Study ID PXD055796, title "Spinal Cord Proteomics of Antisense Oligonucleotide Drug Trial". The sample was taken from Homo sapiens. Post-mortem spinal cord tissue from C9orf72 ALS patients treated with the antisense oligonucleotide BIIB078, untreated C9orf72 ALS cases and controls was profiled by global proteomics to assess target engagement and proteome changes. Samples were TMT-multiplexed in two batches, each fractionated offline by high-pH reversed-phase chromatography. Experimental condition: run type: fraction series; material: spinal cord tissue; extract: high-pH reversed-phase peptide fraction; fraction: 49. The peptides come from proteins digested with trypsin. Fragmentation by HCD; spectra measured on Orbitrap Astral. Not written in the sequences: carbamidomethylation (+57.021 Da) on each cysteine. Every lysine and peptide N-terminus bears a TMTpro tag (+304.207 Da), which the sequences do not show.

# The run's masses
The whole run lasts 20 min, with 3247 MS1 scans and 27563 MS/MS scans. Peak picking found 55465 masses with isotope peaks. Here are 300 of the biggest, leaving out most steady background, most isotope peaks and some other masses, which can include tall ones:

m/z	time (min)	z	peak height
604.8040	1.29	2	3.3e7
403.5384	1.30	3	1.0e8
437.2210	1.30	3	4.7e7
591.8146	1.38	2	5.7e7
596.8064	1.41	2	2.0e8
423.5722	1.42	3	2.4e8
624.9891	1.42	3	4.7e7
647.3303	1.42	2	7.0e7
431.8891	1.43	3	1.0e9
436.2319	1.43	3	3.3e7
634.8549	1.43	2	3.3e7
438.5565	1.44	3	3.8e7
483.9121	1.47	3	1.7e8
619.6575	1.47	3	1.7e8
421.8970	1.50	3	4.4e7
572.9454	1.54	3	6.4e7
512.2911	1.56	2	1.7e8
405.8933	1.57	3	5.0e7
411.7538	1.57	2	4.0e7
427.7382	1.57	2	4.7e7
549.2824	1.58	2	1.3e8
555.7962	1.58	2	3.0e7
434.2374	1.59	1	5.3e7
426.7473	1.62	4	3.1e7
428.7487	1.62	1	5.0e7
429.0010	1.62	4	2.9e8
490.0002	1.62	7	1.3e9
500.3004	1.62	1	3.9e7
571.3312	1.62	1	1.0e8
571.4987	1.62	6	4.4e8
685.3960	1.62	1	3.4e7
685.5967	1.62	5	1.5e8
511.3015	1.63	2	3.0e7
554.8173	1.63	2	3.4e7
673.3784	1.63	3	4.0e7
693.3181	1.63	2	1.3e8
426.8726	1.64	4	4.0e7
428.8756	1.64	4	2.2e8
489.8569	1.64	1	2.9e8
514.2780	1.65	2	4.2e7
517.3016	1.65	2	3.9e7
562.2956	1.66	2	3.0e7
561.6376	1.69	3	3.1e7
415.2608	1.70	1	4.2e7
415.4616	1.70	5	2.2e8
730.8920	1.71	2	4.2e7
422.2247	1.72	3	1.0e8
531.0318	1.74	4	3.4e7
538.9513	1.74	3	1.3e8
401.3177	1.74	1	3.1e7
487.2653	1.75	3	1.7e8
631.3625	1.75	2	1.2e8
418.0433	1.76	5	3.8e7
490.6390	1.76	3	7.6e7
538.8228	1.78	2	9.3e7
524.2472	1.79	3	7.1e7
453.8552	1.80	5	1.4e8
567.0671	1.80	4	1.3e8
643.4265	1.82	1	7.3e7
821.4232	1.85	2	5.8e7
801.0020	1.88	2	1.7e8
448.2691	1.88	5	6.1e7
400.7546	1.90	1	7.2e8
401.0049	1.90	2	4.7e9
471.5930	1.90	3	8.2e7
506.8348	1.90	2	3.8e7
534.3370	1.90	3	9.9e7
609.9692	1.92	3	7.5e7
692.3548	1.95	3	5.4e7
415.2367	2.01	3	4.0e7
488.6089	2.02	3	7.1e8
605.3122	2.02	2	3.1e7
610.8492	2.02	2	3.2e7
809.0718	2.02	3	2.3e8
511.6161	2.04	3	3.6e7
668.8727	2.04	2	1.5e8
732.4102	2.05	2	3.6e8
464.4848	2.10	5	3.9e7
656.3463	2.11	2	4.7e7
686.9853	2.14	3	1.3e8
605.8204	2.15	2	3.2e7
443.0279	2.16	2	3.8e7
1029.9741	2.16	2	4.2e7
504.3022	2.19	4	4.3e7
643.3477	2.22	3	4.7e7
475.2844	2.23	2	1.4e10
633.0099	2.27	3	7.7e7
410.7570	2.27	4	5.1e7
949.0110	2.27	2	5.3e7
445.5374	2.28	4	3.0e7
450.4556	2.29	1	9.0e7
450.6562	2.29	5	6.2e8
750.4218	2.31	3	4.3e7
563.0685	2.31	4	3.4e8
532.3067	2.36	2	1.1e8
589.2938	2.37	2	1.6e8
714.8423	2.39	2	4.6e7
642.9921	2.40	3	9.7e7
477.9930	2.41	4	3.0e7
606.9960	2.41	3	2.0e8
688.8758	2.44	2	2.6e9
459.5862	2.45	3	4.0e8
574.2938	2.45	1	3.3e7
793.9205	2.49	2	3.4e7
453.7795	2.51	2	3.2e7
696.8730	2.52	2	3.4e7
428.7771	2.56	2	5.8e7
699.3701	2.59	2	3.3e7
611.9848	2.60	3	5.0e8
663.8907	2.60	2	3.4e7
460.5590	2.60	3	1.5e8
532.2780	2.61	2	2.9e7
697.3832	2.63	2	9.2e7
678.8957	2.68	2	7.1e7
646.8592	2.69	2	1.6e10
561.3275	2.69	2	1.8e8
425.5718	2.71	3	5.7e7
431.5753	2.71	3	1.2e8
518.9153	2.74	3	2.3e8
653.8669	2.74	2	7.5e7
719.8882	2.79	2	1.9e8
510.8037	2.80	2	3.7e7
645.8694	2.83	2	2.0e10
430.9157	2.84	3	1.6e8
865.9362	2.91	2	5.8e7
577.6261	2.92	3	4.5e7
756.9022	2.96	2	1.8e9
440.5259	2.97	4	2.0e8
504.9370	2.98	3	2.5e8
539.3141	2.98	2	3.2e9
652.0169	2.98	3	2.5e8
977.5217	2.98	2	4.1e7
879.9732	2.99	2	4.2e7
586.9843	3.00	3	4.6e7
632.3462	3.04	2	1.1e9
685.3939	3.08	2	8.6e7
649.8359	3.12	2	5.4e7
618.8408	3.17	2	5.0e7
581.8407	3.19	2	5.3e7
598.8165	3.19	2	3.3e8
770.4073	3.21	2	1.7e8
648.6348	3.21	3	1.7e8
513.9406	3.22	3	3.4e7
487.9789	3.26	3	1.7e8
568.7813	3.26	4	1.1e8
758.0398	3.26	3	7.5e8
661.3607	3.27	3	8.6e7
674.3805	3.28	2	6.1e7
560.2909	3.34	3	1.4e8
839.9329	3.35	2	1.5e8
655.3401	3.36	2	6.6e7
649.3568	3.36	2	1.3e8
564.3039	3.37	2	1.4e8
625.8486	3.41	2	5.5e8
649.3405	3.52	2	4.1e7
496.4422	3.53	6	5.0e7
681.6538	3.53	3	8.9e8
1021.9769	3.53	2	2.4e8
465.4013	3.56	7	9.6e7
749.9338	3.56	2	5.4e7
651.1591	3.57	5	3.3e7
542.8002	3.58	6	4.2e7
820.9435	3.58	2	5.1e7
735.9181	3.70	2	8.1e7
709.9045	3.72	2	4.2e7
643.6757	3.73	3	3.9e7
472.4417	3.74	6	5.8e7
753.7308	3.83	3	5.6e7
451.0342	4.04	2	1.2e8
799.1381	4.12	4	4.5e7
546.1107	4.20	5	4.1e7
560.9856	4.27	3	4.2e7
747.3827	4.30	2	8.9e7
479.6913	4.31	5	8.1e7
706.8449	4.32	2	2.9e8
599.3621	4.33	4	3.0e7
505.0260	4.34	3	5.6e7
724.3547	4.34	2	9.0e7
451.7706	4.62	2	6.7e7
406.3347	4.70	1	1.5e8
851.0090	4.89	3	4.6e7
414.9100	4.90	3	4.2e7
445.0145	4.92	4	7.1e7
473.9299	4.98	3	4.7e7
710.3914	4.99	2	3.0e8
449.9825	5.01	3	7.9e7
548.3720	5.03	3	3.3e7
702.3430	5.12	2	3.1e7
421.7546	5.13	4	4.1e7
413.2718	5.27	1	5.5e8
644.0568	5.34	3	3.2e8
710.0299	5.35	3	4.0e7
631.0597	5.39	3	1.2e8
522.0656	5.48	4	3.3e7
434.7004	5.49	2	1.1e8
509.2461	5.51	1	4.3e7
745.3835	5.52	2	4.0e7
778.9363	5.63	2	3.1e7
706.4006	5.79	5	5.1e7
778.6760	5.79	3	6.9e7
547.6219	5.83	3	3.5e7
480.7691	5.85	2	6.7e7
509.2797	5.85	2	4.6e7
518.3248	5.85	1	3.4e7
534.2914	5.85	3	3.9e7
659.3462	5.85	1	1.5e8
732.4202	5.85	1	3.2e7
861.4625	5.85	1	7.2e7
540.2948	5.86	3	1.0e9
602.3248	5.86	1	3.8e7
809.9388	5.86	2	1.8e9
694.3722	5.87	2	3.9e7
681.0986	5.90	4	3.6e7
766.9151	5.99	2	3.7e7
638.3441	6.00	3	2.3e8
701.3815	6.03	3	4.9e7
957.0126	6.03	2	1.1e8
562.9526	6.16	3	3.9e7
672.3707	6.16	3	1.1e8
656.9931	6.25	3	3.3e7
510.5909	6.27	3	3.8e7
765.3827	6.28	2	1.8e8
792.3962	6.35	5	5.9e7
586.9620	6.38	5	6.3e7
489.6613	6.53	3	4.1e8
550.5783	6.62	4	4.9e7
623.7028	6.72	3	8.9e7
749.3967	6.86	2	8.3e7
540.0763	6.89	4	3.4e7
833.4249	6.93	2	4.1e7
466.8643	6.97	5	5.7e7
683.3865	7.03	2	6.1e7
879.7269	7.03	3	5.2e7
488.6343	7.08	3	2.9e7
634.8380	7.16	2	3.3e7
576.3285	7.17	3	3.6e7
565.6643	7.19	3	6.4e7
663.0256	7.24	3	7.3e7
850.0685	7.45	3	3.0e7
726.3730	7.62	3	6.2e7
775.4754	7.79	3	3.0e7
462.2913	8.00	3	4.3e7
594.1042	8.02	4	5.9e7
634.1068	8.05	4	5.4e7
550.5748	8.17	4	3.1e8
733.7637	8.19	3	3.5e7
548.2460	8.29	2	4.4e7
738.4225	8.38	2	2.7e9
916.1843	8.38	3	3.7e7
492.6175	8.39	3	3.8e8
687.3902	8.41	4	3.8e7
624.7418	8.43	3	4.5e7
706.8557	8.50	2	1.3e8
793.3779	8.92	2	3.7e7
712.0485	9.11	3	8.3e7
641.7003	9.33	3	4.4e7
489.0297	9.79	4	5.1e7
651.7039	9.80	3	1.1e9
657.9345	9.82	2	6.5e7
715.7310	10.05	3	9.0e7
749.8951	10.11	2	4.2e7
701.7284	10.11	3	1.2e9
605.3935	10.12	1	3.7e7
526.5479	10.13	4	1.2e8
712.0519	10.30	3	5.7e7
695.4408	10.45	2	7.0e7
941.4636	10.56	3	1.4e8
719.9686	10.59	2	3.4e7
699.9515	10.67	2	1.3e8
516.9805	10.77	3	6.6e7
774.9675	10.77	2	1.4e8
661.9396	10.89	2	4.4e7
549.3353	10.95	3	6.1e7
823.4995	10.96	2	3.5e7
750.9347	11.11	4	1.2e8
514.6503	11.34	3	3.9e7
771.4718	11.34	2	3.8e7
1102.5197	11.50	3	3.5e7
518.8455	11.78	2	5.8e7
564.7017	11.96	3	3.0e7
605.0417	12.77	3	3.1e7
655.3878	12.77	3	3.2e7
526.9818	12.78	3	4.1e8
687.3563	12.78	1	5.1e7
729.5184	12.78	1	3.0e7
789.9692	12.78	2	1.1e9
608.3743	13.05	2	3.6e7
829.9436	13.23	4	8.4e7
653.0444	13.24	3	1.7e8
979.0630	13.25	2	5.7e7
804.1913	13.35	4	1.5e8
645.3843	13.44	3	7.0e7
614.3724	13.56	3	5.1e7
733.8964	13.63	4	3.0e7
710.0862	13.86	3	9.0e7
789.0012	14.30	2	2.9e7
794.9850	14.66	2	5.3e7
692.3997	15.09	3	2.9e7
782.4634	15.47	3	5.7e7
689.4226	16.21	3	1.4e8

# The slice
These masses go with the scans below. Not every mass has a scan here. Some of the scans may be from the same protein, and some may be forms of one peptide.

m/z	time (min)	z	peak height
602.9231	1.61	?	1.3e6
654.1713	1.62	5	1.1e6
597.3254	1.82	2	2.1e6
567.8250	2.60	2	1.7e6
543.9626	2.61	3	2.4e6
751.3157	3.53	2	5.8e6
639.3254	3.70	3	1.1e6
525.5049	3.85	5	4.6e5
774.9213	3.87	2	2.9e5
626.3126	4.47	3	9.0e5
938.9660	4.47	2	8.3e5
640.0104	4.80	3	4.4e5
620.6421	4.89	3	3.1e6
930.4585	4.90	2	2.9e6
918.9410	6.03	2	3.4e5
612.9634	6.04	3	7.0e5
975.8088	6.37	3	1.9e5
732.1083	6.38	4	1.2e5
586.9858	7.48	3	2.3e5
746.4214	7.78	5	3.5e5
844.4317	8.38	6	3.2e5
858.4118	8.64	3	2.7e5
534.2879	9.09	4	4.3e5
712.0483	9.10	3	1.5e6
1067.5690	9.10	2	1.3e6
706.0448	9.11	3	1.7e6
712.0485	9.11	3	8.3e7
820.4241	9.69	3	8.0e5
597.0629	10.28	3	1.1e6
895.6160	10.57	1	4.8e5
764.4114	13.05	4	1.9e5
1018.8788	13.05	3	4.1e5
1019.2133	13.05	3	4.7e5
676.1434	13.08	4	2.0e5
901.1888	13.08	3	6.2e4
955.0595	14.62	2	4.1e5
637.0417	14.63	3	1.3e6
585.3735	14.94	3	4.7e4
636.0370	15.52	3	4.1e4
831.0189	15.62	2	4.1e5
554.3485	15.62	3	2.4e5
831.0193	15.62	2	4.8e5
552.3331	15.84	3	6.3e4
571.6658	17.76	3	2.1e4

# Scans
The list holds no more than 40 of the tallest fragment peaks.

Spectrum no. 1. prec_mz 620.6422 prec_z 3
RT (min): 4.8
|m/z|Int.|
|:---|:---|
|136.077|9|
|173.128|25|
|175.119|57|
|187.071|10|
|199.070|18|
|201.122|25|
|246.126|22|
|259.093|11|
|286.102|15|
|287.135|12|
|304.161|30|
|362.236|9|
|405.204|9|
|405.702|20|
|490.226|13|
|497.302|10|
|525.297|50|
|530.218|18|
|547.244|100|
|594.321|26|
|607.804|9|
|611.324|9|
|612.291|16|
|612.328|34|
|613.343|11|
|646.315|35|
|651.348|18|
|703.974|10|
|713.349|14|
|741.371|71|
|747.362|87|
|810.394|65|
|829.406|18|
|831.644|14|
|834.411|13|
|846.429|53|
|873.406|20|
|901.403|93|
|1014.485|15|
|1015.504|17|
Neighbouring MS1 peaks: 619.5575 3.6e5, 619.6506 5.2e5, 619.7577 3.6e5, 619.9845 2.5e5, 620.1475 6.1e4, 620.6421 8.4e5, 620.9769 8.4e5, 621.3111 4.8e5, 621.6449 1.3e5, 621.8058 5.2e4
Peak labels: imm. Y at 136.077, int. VT-CO at 173.128, y1+ at 175.119, int. GE at 187.071, int. VT at 201.122, int. EE at 259.093, y2-NH3+ at 287.135, y2+ at 304.161, b1+ at 362.236, y4+ at 490.226, a2+ at 497.302, b2+ at 525.297, y5-NH3+ at 530.218, y5+ at 547.244, b3-H2O+ at 594.321, b3+ at 612.328, y6+ at 646.315, b4+ at 741.371, y7+ at 747.362, y8-NH3+ at 829.406, y8+ at 846.429, a5+ at 873.406, b5+ at 901.403, b6+ at 1014.485
Call: GYSECIVTVGGEER (almost certain, 99%)

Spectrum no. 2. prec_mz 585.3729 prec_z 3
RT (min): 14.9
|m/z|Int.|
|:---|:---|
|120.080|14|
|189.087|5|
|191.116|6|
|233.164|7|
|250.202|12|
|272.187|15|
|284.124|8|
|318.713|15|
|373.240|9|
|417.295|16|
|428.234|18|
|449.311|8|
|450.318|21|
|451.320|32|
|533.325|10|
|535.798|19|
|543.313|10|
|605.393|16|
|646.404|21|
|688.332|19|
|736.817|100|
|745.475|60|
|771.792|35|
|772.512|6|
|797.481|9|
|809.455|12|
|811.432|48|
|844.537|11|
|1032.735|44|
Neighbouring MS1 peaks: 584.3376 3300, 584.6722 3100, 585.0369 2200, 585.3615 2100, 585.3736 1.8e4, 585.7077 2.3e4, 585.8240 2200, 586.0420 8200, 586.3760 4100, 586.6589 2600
Peak labels: imm. F at 120.080, y1+ at 451.320, b2+ at 533.325, b3+ at 646.404, b4+ at 745.475, y4+ at 797.481, b5+ at 844.537
Call: IDIVVLAFQK (almost certain, 99%)

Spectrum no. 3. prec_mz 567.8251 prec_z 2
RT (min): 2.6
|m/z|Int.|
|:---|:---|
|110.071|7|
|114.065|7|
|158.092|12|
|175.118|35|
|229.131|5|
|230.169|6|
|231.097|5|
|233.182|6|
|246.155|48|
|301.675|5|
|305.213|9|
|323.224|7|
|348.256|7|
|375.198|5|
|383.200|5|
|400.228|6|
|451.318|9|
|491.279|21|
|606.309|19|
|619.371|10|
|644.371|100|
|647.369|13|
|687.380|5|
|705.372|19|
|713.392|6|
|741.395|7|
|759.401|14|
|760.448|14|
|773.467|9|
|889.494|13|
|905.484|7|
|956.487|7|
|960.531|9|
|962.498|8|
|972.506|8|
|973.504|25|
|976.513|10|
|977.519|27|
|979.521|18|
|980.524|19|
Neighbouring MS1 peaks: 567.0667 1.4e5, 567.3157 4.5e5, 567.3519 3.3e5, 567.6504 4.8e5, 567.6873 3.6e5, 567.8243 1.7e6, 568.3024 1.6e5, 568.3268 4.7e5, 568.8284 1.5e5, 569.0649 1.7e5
Peak labels: y1-NH3+ at 158.092, y1+ at 175.118, y2-NH3+ at 229.131, y2+ at 246.155, intact tag at 305.213, a1+ at 348.256, y3+ at 375.198, b2+ at 491.279, a4+ at 619.371, y6+ at 644.371, b4+ at 647.369, y7-H2O+ at 741.395, y7+ at 759.401, b5+ at 760.448, b6+ at 889.494, b7+ at 960.531
Call: AN[Deamidated]GVLEAR (almost certain, 99%)

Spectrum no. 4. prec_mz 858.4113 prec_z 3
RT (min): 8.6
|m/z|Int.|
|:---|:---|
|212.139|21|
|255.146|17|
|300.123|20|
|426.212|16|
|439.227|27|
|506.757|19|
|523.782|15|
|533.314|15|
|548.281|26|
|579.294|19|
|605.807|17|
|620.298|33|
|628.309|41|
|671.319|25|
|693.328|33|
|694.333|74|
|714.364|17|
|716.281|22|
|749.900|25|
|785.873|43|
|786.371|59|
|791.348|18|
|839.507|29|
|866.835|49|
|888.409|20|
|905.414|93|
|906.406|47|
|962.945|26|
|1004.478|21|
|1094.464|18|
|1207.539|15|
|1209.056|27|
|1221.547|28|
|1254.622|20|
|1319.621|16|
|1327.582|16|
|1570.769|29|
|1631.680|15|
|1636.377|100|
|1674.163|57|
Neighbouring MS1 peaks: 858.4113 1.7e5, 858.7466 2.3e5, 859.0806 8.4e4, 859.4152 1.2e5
Peak labels: y2-NH3+ at 255.146, y4-NH3+ at 426.212, b4++ at 439.227, b8++ at 671.319, y6+ at 693.328, y8+ at 905.414, y16++ at 906.406, y9+ at 1004.478, b7+ at 1254.622, y12+ at 1319.621
Call: DRWDYVDSIDVPDSYNGPR (highly likely, 90%)

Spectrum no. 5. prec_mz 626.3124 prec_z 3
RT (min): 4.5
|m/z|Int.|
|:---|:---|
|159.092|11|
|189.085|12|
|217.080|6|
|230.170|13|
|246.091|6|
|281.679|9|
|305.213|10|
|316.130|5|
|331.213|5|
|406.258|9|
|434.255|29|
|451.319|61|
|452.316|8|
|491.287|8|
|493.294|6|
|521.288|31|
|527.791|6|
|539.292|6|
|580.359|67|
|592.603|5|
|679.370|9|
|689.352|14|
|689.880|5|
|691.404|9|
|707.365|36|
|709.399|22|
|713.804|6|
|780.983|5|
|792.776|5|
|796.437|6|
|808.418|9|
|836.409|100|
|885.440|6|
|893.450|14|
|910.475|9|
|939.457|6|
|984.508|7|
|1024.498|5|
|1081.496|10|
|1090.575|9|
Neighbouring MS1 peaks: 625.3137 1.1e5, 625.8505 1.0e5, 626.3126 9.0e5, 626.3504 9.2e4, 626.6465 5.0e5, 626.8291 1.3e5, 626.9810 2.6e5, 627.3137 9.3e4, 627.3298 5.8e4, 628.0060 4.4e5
Peak labels: imm. W at 159.092, int. SE-CO at 189.085, int. SE at 217.080, int. MN at 246.091, y2-H2O++ at 281.679, intact tag at 305.213, int. WE at 316.130, a1+ at 406.258, b1+ at 434.255, y1+ at 451.319, a2+ at 493.294, b2+ at 521.288, y2+ at 580.359, a3+ at 679.370, b3-H2O+ at 689.352, b3+ at 707.365, y3+ at 709.399, y4+ at 796.437, a4+ at 808.418, b4+ at 836.409, y5-NH3+ at 893.450, y5+ at 910.475, y6-NH3+ at 1024.498, b6+ at 1081.496
Call: ESWEMNSEEK (almost certain, 99%)

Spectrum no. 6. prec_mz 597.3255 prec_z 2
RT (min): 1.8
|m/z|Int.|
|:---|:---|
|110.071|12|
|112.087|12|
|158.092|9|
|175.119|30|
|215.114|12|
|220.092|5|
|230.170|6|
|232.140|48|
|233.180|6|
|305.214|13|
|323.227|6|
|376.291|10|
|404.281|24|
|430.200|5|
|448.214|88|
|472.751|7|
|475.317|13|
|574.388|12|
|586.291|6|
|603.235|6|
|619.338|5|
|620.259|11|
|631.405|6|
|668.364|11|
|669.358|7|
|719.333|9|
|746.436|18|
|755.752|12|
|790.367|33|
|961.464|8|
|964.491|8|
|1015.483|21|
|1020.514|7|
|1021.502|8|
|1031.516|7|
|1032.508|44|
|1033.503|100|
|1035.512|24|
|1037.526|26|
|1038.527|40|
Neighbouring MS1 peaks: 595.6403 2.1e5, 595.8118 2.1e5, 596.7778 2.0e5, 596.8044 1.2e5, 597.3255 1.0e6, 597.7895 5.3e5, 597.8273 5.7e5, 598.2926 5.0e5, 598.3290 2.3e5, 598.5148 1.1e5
Peak labels: imm. R-NH3 at 112.087, y1-NH3+ at 158.092, y1+ at 175.119, y2-NH3+ at 215.114, y2+ at 232.140, intact tag at 305.214, a1+ at 376.291, b1+ at 404.281, y4-H2O+ at 430.200, y4+ at 448.214, b2+ at 475.317, b3+ at 574.388, y6-NH3+ at 603.235, y6+ at 620.259, b4+ at 631.405, y7+ at 719.333, b5+ at 746.436, y8+ at 790.367
Call: VAVGDSEGR (almost certain, 99%)

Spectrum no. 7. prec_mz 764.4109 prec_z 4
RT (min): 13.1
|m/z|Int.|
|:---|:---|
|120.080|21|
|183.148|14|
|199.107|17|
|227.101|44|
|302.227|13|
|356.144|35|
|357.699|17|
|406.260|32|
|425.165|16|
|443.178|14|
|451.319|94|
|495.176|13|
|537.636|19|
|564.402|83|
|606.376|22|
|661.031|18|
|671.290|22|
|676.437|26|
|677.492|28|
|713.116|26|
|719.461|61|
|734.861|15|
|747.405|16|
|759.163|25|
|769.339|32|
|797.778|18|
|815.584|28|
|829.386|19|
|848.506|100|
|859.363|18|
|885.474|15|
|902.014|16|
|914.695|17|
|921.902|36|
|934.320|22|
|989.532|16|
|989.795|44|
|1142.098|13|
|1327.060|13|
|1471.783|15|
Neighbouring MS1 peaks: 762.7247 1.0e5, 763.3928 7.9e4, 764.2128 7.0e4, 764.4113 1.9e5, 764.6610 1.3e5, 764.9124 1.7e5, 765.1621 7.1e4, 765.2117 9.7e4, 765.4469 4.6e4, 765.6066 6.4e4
Peak labels: int. EPE at 356.144, b1+ at 406.260, int. PEES at 443.178, y1+ at 451.319, y2+ at 564.402, b3+ at 606.376, int. PEESLD at 671.290, y3+ at 677.492, b4+ at 719.461, b5+ at 848.506
Call: TLSLEPEESLDVSETEGEQILK (highly likely, 90%)

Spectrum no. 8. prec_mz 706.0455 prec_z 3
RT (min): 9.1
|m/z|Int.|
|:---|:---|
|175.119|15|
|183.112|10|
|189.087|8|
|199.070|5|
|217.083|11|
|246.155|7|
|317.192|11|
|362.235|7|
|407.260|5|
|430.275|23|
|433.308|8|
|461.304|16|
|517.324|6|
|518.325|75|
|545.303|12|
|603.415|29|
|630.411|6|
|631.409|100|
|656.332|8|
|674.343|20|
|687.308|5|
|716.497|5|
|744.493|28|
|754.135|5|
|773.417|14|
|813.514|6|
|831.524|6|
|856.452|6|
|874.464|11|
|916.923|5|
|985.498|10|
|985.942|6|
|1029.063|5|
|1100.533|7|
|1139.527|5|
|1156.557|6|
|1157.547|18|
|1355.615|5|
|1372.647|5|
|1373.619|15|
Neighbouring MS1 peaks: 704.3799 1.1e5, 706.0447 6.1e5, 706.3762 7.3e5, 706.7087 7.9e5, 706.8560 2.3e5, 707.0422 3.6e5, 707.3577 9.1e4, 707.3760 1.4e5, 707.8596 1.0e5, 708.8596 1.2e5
Peak labels: y1+ at 175.119, int. SE-CO at 189.087, int. SE-H2O at 199.070, int. SE at 217.083, y2+ at 246.155, y3+ at 317.192, b1+ at 362.235, y4+ at 430.275, a2+ at 433.308, b2+ at 461.304, b3+ at 518.325, y5+ at 545.303, a4+ at 603.415, b4+ at 631.409, y6-H2O+ at 656.332, y6+ at 674.343, a5+ at 716.497, b5+ at 744.493, y7+ at 773.417, b6-H2O+ at 813.514, b6+ at 831.524, y8-H2O+ at 856.452, y8+ at 874.464, y9+ at 985.498, y11-NH3+ at 1139.527, y11+ at 1156.557, y13-NH3+ at 1355.615
Call: GVGIISEGNE[Dehydrated]TVEDIAAR (about even, 45%) / GVGIISEGNET[Dehydrated]VEDIAAR (about even, 40%)
The doubt is over which residue is modified.

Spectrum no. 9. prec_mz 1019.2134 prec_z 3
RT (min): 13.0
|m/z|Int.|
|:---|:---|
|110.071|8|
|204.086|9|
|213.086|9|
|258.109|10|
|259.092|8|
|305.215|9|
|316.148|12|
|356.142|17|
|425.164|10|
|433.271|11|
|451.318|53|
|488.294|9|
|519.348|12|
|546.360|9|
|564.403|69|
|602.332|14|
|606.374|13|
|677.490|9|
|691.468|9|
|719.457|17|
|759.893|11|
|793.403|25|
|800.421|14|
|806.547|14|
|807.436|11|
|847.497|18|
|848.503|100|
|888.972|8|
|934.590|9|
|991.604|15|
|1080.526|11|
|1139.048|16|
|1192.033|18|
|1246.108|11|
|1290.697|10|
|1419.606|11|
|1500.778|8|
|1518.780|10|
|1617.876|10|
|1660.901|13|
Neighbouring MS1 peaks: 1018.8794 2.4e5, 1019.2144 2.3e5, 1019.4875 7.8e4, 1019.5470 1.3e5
Peak labels: int. EQ at 258.109, int. EE at 259.092, intact tag at 305.215, int. SLD at 316.148, int. EPE at 356.142, y1+ at 451.318, b2+ at 519.348, y2+ at 564.403, b3+ at 606.374, y3+ at 677.490, a4+ at 691.468, b4+ at 719.457, b5+ at 848.503, y5+ at 934.590, y6+ at 991.604, b9+ at 1290.697, b11-H2O+ at 1500.778, b11+ at 1518.780, b12+ at 1617.876
Call: TLSLEPEESLDVSETEGEQILK via the M+1 peak (almost certain, 99%)

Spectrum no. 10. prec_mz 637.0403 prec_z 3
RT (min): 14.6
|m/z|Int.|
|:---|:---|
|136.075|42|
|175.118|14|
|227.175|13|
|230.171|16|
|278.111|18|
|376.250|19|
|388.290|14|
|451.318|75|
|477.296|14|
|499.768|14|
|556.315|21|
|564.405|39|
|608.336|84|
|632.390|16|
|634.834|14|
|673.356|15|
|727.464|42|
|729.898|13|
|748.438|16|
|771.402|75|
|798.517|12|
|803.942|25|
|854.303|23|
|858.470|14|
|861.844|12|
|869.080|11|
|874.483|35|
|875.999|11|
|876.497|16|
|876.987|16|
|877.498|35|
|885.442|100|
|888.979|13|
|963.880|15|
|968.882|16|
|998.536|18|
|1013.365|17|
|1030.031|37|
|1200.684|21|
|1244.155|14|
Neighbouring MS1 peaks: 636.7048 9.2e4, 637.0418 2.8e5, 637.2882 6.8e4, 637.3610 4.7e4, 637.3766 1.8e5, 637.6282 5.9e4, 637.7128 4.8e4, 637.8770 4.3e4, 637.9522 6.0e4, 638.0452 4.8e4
Peak labels: imm. Y at 136.075, int. LL at 227.175, int. YN at 278.111, b1+ at 376.250, y1+ at 451.318, b2+ at 477.296, y2+ at 564.405, b3+ at 608.336, y3+ at 727.464, b4+ at 771.402, b5+ at 885.442, b6+ at 998.536
Call: ATMYNLLAYIK (almost certain, 99%)

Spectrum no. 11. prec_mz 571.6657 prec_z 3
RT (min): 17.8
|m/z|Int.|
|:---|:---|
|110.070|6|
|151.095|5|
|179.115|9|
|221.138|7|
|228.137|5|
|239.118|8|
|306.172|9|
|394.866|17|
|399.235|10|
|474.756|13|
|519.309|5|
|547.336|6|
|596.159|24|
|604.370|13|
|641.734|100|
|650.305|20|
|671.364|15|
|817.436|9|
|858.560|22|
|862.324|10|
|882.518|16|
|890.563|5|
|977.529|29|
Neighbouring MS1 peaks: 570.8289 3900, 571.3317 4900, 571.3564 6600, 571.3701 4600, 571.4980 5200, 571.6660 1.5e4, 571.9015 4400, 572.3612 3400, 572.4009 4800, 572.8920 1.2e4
Peak labels: none
Call: unknown

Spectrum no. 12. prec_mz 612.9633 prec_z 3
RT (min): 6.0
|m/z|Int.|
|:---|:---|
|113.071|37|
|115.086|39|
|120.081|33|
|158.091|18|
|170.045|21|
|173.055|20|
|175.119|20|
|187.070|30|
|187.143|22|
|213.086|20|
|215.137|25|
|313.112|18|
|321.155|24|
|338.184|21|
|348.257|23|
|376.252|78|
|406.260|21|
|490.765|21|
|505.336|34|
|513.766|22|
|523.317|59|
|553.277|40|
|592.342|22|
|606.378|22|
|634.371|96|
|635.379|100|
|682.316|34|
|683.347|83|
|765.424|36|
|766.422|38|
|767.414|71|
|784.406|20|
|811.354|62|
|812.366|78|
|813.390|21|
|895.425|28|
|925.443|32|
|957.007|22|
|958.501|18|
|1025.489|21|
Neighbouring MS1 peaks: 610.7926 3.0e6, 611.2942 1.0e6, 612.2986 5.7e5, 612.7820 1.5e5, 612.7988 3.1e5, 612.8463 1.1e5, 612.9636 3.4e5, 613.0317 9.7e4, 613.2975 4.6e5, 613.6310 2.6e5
Peak labels: imm. F at 120.081, y1-NH3+ at 158.091, y1+ at 175.119, y2-NH3+ at 321.155, y2+ at 338.184, a1+ at 348.257, b1+ at 376.252, b2+ at 523.317, y4+ at 553.277, y5+ at 682.316, b3+ at 683.347, y6+ at 811.354, b5-H2O+ at 895.425, y8+ at 1025.489
Call: AFCETLEETNYR (almost certain, 99%)

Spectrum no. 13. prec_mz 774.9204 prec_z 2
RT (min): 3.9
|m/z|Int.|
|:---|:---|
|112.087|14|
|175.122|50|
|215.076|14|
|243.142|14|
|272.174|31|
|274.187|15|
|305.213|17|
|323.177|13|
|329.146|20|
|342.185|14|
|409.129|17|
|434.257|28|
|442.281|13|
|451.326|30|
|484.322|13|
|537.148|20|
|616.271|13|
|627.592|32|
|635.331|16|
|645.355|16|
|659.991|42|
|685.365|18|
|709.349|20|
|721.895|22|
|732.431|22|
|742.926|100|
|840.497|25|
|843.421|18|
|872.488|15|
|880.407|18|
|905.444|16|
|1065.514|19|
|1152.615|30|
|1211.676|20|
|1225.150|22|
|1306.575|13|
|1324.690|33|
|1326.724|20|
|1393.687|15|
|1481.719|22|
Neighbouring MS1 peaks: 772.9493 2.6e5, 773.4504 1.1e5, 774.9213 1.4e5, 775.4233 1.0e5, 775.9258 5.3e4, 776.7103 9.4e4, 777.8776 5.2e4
Peak labels: imm. R-NH3 at 112.087, y1+ at 175.122, y2+ at 274.187, intact tag at 305.213, b1+ at 434.257, y4+ at 484.322, b3-CH4SO+ at 645.355, b3+ at 709.349, p-CH4SO++ at 742.926, y7+ at 840.497, b6+ at 1065.514
Call: EQM[Oxidation]LNEPLVR (almost certain, 98%)

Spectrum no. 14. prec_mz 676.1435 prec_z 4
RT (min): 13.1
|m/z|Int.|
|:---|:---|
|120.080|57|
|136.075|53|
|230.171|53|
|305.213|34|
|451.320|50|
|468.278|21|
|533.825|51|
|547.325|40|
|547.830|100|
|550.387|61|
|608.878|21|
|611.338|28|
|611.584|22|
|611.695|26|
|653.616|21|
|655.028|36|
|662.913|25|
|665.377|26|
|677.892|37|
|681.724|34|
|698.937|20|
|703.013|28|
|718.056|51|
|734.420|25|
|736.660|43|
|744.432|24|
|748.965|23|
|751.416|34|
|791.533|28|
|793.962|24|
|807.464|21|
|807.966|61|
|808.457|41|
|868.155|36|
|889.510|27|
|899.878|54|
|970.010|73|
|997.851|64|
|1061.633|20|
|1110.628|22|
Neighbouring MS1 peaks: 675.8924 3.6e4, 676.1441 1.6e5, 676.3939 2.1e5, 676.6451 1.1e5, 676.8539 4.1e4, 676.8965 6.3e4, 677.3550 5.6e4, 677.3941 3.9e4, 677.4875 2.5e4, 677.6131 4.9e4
Peak labels: imm. F at 120.080, imm. Y at 136.075, intact tag at 305.213, y1+ at 451.320, b4++ at 547.830, y2+ at 550.387, b6++ at 677.892, b7++ at 734.420, b8++ at 807.966
Call: NENKPYLFYFNIVK (highly likely, 90%)

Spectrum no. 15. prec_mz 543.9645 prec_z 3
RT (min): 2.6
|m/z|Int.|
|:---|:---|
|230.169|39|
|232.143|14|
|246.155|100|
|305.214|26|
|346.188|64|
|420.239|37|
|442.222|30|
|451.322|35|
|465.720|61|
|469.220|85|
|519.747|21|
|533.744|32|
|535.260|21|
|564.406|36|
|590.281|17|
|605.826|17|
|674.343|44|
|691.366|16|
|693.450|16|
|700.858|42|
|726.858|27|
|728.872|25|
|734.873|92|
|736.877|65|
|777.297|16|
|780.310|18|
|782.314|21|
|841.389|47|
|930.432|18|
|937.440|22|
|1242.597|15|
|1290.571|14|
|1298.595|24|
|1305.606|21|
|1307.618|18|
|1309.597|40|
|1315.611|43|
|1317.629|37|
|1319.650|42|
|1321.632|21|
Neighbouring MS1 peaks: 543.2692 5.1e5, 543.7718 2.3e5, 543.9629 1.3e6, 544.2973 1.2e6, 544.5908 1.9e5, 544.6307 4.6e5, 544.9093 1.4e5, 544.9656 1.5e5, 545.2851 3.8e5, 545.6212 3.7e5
Peak labels: intact tag at 305.214, b3++ at 346.188, b1+ at 420.239, y1+ at 451.322, b5++ at 469.220, b6++ at 533.744, y2+ at 564.406, b7++ at 590.281, y7++ at 605.826, b3-NH3+ at 674.343, b3+ at 691.366, y3+ at 693.450, b5+ at 937.440
Call: DRDMDELK (almost certain, 98%)

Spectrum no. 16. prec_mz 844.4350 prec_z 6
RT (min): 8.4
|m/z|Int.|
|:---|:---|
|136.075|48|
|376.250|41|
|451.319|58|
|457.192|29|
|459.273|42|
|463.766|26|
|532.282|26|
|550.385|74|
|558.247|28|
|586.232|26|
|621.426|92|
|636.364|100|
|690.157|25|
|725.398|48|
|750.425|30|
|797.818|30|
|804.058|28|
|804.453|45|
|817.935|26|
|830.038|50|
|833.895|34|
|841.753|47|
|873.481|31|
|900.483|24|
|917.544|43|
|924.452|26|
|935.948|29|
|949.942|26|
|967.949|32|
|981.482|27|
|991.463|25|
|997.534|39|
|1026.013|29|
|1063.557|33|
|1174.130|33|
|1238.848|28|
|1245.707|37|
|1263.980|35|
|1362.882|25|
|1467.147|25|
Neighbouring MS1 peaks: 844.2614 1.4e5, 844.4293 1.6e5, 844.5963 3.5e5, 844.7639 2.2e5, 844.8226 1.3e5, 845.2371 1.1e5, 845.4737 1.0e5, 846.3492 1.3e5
Peak labels: imm. Y at 136.075, b1+ at 376.250, y1+ at 451.319, int. ETPE at 457.192, y2+ at 550.385, int. PEETE at 586.232, y3+ at 621.426, b3+ at 636.364, int. TSEK at 750.425, b5+ at 804.453, b6+ at 917.544
Call: APYPALQASETPEETEAEPESTSEKPSDVNTEETSVAVK via the M+1 peak (about even, 55%)

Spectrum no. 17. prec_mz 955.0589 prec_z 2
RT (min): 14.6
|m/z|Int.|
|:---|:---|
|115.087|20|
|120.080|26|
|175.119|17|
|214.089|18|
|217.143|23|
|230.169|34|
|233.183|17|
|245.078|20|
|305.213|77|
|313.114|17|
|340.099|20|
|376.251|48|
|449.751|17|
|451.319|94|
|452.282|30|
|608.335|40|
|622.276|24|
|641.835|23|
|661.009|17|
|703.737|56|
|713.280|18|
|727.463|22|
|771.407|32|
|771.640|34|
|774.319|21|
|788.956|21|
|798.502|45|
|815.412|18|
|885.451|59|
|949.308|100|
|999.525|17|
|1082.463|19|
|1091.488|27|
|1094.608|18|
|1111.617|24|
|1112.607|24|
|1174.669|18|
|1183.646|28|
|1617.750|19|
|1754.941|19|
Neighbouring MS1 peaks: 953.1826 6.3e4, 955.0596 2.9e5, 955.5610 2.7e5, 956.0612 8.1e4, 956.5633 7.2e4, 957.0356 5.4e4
Same neutral mass as scan 10, in a different charge state and at about the same time. Shared peaks include scan 10's b1+, b3+, b4+, b5+, y1+ and y3+.
Peak labels: intact tag at 305.213, b1+ at 376.251, y1+ at 451.319, b3+ at 608.335, y3+ at 727.463, b4+ at 771.407, y4+ at 798.502, b5+ at 885.451, b7-NH3+ at 1094.608, b7+ at 1111.617
Call: ATMYNLLAYIK (almost certain, 99%)

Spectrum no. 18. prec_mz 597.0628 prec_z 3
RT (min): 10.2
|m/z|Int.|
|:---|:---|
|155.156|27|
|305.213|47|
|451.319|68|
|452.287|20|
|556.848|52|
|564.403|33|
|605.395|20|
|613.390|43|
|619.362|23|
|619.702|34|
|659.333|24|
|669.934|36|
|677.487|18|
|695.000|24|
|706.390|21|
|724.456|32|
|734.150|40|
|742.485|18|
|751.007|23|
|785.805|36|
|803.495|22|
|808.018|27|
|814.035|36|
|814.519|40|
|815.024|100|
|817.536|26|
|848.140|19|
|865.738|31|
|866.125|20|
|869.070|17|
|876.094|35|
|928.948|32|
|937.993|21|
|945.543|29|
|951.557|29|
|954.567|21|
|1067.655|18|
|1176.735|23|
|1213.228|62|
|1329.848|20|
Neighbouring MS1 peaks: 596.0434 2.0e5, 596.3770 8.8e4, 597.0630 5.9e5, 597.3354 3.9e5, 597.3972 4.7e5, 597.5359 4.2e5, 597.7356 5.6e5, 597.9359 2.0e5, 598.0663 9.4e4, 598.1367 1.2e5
Peak labels: intact tag at 305.213, y1+ at 451.319, b1+ at 452.287, b4++ at 556.848, y2+ at 564.403, b5++ at 613.390, b6++ at 669.934, y3+ at 677.487
Call: FKLDILK (highly likely, 95%)

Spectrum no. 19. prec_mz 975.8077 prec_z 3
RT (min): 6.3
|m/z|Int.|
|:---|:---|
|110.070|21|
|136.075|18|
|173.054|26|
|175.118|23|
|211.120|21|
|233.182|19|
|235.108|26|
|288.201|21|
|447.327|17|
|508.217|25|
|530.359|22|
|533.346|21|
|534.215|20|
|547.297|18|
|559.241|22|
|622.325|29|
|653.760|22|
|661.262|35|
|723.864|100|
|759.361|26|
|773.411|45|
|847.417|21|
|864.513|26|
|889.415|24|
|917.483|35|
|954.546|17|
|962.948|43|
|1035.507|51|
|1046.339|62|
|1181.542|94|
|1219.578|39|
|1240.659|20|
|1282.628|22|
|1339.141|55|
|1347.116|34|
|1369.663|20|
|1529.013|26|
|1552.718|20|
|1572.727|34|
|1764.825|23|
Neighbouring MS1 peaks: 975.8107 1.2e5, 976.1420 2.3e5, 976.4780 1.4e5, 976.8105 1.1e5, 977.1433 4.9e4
Peak labels: imm. Y at 136.075, y1+ at 175.118, y12++ at 723.864, b4+ at 773.411, y15++ at 889.415, y16++ at 962.948, y8+ at 1035.507, y10+ at 1219.578
Call: QDQPIDFSEDARPSPCYQLAQR (highly likely, 90%)

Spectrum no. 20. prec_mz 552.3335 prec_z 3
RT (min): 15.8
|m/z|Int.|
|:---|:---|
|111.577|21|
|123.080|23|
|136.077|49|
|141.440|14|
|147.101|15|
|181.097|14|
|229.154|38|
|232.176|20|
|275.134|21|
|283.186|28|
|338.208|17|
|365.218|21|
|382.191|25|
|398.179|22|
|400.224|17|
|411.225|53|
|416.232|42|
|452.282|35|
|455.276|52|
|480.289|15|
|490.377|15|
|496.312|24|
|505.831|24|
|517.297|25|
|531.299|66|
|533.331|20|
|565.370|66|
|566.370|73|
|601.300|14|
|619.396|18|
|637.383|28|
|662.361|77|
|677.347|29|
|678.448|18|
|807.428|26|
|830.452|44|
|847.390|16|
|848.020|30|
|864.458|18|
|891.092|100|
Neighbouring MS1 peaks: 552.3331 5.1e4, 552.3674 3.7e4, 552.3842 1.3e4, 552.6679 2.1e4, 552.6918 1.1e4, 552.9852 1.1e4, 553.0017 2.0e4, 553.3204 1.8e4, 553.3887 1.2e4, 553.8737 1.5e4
Peak labels: imm. Y at 136.077, b1+ at 452.282, y4+ at 531.299, b2+ at 565.370, b3+ at 678.448, y6+ at 807.428, y7+ at 864.458
Call: FILLGYLDQLR (more likely than not, 65%)

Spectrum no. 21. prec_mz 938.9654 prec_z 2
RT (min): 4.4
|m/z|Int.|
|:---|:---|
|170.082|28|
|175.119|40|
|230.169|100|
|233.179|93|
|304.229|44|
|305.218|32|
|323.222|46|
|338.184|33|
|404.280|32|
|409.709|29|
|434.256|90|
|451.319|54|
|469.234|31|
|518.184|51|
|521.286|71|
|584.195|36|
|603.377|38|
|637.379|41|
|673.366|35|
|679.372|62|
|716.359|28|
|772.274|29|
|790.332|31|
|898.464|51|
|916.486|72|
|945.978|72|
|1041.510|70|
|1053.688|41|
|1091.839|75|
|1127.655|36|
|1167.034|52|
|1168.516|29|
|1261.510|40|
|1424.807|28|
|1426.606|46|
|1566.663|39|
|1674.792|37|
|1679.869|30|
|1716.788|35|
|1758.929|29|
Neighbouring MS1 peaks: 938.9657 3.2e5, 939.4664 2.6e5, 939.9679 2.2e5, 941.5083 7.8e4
Same neutral mass as scan 5, in a different charge state and at about the same time. Shared peaks include scan 5's b1+, b2+ and y1+.
Peak labels: b1+ at 434.256, y1+ at 451.319, b2+ at 521.286, a3+ at 679.372, y6+ at 1041.510, b7+ at 1168.516, b9+ at 1426.606
Call: ESWEMNSEEK (almost certain, 99%)

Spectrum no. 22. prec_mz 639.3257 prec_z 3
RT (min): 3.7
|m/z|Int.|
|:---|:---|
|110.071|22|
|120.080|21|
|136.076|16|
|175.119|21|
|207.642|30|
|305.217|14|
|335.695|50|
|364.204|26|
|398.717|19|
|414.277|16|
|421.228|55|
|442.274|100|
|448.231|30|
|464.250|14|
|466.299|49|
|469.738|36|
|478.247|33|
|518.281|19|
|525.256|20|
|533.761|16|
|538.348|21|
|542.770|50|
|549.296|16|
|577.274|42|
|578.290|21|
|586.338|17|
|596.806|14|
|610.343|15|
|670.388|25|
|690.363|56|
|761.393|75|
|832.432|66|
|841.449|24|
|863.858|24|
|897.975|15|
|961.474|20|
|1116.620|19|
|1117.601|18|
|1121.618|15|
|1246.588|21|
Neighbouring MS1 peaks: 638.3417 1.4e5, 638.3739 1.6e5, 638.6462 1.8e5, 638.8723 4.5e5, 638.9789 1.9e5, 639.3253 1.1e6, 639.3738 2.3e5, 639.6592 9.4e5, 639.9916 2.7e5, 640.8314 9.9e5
Peak labels: imm. H at 110.071, y1+ at 175.119, b3++ at 335.695, b4++ at 364.204, a1+ at 414.277, b5++ at 421.228, b1+ at 442.274, y3+ at 448.231, b6-NH3++ at 469.738, b6++ at 478.247, b7-H2O++ at 533.761, b7++ at 542.770, y4+ at 577.274, b8++ at 578.290, b3+ at 670.388, y5+ at 690.363, y6+ at 761.393, y7+ at 832.432, b5+ at 841.449, y8+ at 961.474, y11+ at 1246.588
Call: HLDGNNEAALECLR (almost certain, 99%)

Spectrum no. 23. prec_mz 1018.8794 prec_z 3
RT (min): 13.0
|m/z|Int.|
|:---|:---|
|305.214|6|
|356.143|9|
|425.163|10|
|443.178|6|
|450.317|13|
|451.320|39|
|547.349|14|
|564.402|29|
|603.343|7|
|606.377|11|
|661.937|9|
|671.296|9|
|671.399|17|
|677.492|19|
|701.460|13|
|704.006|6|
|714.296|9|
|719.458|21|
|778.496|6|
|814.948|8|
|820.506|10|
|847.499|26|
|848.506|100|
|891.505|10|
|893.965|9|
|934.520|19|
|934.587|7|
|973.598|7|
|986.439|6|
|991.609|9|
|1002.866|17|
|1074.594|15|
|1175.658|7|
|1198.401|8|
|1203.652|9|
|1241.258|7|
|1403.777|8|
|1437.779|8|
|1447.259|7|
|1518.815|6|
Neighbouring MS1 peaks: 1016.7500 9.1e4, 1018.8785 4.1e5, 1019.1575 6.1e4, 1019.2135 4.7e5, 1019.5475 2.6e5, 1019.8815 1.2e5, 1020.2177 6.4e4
Same neutral mass as scan 7, in a different charge state and at about the same time. The peaks in common include scan 7's b3+, b4+, b5+, y1+, y2+ and y3+.
Peak labels: intact tag at 305.214, int. EPE at 356.143, int. PEES at 443.178, y1+ at 451.320, y2+ at 564.402, b3+ at 606.377, y3+ at 677.492, b4-H2O+ at 701.460, b4+ at 719.458, a5+ at 820.506, b5+ at 848.506, y5+ at 934.587, y6-H2O+ at 973.598, y6+ at 991.609, b7+ at 1074.594, b8+ at 1203.652, b10+ at 1403.777, y10+ at 1437.779, b11+ at 1518.815
Call: TLSLEPEESLDVSETEGEQILK (almost certain, 99%)

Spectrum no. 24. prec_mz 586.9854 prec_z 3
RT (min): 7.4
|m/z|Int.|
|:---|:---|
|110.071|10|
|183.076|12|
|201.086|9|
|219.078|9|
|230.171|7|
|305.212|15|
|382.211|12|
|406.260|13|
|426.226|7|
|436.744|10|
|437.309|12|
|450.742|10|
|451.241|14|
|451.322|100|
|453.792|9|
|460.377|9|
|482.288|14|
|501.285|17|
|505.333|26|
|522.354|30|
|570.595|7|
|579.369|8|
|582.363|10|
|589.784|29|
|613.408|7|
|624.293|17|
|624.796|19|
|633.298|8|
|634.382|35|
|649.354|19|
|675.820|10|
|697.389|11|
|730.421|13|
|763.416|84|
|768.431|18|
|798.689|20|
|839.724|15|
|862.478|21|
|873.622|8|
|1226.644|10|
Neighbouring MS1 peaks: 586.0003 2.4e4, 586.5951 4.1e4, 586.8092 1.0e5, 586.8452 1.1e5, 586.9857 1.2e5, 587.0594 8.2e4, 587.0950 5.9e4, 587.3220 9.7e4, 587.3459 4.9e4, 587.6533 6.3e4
Peak labels: int. EA-H2O at 183.076, int. EA at 201.086, y1+ at 451.322, b2+ at 505.333, y2+ at 582.363, b3+ at 634.382, y3+ at 697.389, b4+ at 763.416, y4+ at 768.431, b5+ at 862.478
Call: SIEEVEADMK (almost certain, 99%)

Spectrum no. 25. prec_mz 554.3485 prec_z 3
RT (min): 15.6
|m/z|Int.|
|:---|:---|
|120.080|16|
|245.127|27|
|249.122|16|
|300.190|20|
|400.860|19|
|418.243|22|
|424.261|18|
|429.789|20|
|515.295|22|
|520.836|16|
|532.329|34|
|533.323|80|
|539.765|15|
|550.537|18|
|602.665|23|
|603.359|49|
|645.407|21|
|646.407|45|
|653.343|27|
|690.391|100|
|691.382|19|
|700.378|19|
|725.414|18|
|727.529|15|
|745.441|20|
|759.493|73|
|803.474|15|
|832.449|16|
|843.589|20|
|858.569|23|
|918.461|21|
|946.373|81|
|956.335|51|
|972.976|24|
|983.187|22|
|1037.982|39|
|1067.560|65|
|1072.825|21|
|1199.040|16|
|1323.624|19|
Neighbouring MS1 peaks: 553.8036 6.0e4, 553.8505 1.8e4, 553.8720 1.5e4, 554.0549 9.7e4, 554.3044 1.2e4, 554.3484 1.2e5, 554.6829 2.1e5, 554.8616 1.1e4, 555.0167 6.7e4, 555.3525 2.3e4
Peak labels: imm. F at 120.080, int. VLS at 300.190, y3-NH3+ at 418.243, y4-NH3+ at 515.295, b2+ at 533.323, y5+ at 603.359, b3+ at 646.407, y6+ at 690.391, b4+ at 759.493, y7+ at 803.474
Call: EVILVLSAPFLR (almost certain, 99%)

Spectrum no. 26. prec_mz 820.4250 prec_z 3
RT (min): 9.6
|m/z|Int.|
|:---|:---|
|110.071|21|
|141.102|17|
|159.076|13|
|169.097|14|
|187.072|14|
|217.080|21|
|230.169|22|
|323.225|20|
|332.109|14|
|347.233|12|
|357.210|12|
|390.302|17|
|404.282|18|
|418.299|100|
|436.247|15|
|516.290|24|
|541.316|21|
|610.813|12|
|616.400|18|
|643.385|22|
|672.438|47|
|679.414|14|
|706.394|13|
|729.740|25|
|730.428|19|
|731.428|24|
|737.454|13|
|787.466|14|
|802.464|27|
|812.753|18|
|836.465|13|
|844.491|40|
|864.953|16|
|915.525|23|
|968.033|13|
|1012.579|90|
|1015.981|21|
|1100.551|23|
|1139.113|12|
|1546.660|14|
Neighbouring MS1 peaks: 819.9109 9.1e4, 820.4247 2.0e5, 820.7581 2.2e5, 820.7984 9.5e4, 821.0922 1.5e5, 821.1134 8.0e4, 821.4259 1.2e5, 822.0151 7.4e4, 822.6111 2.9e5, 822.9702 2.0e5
Peak labels: int. PA-CO at 141.102, int. AS at 159.076, int. PA at 169.097, int. DA at 187.072, int. TD at 217.080, int. SED at 332.109, a1+ at 390.302, b1+ at 418.299, b3+ at 616.400, y6+ at 672.438, b4+ at 731.428, y7+ at 787.466, b5+ at 802.464, y8+ at 844.491, y9+ at 915.525, y10+ at 1012.579
Call: LPTDASEDADQPAGDSAILLR (highly likely, 90%)

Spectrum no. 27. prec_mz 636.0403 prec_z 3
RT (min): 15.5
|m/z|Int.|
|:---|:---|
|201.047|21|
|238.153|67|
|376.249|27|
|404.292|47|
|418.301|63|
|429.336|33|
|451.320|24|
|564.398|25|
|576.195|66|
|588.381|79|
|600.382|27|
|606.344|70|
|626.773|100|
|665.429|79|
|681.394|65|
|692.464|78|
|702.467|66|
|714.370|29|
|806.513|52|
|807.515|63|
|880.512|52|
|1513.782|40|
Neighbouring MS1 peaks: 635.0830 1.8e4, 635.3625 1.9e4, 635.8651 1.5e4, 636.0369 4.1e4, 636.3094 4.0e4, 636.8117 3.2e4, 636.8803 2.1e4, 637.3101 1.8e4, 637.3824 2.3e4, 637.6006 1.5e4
Peak labels: none
Call: no reliable match

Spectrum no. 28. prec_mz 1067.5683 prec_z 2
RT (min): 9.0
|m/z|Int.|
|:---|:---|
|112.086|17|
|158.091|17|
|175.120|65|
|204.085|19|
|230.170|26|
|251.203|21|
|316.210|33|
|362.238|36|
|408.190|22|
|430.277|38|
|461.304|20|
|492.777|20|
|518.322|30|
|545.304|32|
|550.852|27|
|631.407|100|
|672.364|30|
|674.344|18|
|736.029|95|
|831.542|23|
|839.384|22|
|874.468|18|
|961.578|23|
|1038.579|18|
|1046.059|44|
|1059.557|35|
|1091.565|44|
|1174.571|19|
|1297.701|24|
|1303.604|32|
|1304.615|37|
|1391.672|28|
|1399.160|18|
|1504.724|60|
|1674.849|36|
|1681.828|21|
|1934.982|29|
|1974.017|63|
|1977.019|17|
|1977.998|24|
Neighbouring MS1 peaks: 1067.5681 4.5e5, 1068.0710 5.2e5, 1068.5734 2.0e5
Peak labels: imm. R-NH3 at 112.086, y1-NH3+ at 158.091, y1+ at 175.120, b1+ at 362.238, y4+ at 430.277, b2+ at 461.304, b3+ at 518.322, y5+ at 545.304, b4+ at 631.407, y6+ at 674.344, b6+ at 831.542, y8+ at 874.468, y11+ at 1174.571, y12+ at 1303.604, y12+ M+1 at 1304.615
Call: GVGIISEGNETVEDIAAR (almost certain, 99%)

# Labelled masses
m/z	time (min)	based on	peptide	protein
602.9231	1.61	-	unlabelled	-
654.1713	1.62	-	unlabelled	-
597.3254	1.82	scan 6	VAVGDSEGR	DYNC1I1
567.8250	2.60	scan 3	AN[Deamidated]GVLEAR	SLC44A2
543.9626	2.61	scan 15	DRDMDELK	ATP1A1
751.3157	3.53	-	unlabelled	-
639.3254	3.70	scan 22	HLDGNNEAALECLR	IFIT3
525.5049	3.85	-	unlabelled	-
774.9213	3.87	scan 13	EQM[Oxidation]LNEPLVR	GAN
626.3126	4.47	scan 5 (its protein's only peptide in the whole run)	ESWEMNSEEK	FKBP4 (rests on one peptide)
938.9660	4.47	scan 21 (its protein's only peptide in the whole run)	ESWEMNSEEK	FKBP4 (rests on one peptide)
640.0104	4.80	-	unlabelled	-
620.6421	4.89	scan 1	GYSECIVTVGGEER	GAN
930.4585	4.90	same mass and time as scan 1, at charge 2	GYSECIVTVGGEER	GAN
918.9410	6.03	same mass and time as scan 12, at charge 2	AFCETLEETNYR	SNX16
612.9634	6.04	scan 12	AFCETLEETNYR	SNX16
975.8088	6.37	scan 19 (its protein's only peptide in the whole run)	QDQPIDFSEDARPSPCYQLAQR	MRPL38 (rests on one peptide)
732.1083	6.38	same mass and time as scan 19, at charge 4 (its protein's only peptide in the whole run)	QDQPIDFSEDARPSPCYQLAQR	MRPL38 (rests on one peptide)
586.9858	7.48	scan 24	SIEEVEADMK	CCDC22
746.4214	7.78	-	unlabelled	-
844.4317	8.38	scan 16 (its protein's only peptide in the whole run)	APYPALQASETPEETEAEPESTSEKPSDVNTEETSVAVK via the M+1 peak (uncertain)	DDHD2, if the peptide is right (rests on one peptide)
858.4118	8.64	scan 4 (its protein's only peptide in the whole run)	DRWDYVDSIDVPDSYNGPR	PPEF1 (rests on one peptide)
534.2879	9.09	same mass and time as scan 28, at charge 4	GVGIISEGNETVEDIAAR	ATP1A1 (or a close relative)
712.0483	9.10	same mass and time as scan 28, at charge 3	GVGIISEGNETVEDIAAR	ATP1A1 (or a close relative)
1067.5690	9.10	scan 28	GVGIISEGNETVEDIAAR	ATP1A1 (or a close relative)
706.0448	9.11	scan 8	GVGIISEGNE[Dehydrated]TVEDIAAR (site uncertain)	ATP1A1 (or a close relative)
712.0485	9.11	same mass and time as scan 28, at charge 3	GVGIISEGNETVEDIAAR	ATP1A1 (or a close relative)
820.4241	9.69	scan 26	LPTDASEDADQPAGDSAILLR	CCDC22
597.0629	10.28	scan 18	FKLDILK	TBC1D4
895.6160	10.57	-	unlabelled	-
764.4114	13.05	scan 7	TLSLEPEESLDVSETEGEQILK	SNX16
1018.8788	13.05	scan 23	TLSLEPEESLDVSETEGEQILK	SNX16
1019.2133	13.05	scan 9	TLSLEPEESLDVSETEGEQILK via the M+1 peak	SNX16
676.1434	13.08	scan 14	NENKPYLFYFNIVK	SLC44A2
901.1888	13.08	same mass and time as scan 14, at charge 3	NENKPYLFYFNIVK	SLC44A2
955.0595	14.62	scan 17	ATMYNLLAYIK	IFIT3
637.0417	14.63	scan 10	ATMYNLLAYIK	IFIT3
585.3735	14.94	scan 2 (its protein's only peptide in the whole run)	IDIVVLAFQK	CD4 (rests on one peptide)
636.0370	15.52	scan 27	unlabelled	-
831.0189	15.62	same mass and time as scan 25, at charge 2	EVILVLSAPFLR	TBC1D4
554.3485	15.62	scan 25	EVILVLSAPFLR	TBC1D4
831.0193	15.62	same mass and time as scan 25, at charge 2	EVILVLSAPFLR	TBC1D4
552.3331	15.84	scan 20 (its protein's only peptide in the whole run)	FILLGYLDQLR (uncertain)	DNAJC16, if the peptide is right (rests on one peptide)
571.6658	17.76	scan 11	unlabelled	-

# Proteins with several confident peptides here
- Scans 1 and 13: 2 peptides of Gigaxonin (GAN, Q9H2C0). These scans cover residues 233-242 and 270-283 of its 597 residues.
- Scans 3 and 14: 2 peptides of Choline transporter-like protein 2 (SLC44A2, Q8IWA5). These scans cover residues 81-94 and 211-218 of its 706 residues.
- Scans 7, 9, 12 and 23: 2 peptides of Sorting nexin-16 (SNX16, P57768). These scans cover residues 228-239 and 274-295 of its 344 residues.
- Scans 8, 15 and 28: 2 peptides of Sodium/potassium-transporting ATPase subunit alpha-1 (ATP1A1, P05023). These scans cover residues 29-36 and 630-647 of its 1023 residues. 1 of the peptides could also come from a close relative.
- Scans 10, 17 and 22: 2 peptides of Interferon-induced protein with tetratricopeptide repeats 3 (IFIT3, O14879). These scans cover residues 51-75 of its 490 residues.
- Scans 18 and 25: 2 peptides of TBC1 domain family member 4 (TBC1D4, O60343). These scans cover residues 81-92 and 554-560 of its 1298 residues.
- Scans 24 and 26: 2 peptides of Coiled-coil domain-containing protein 22 (CCDC22, O60826). These scans cover residues 108-128 and 347-356 of its 627 residues.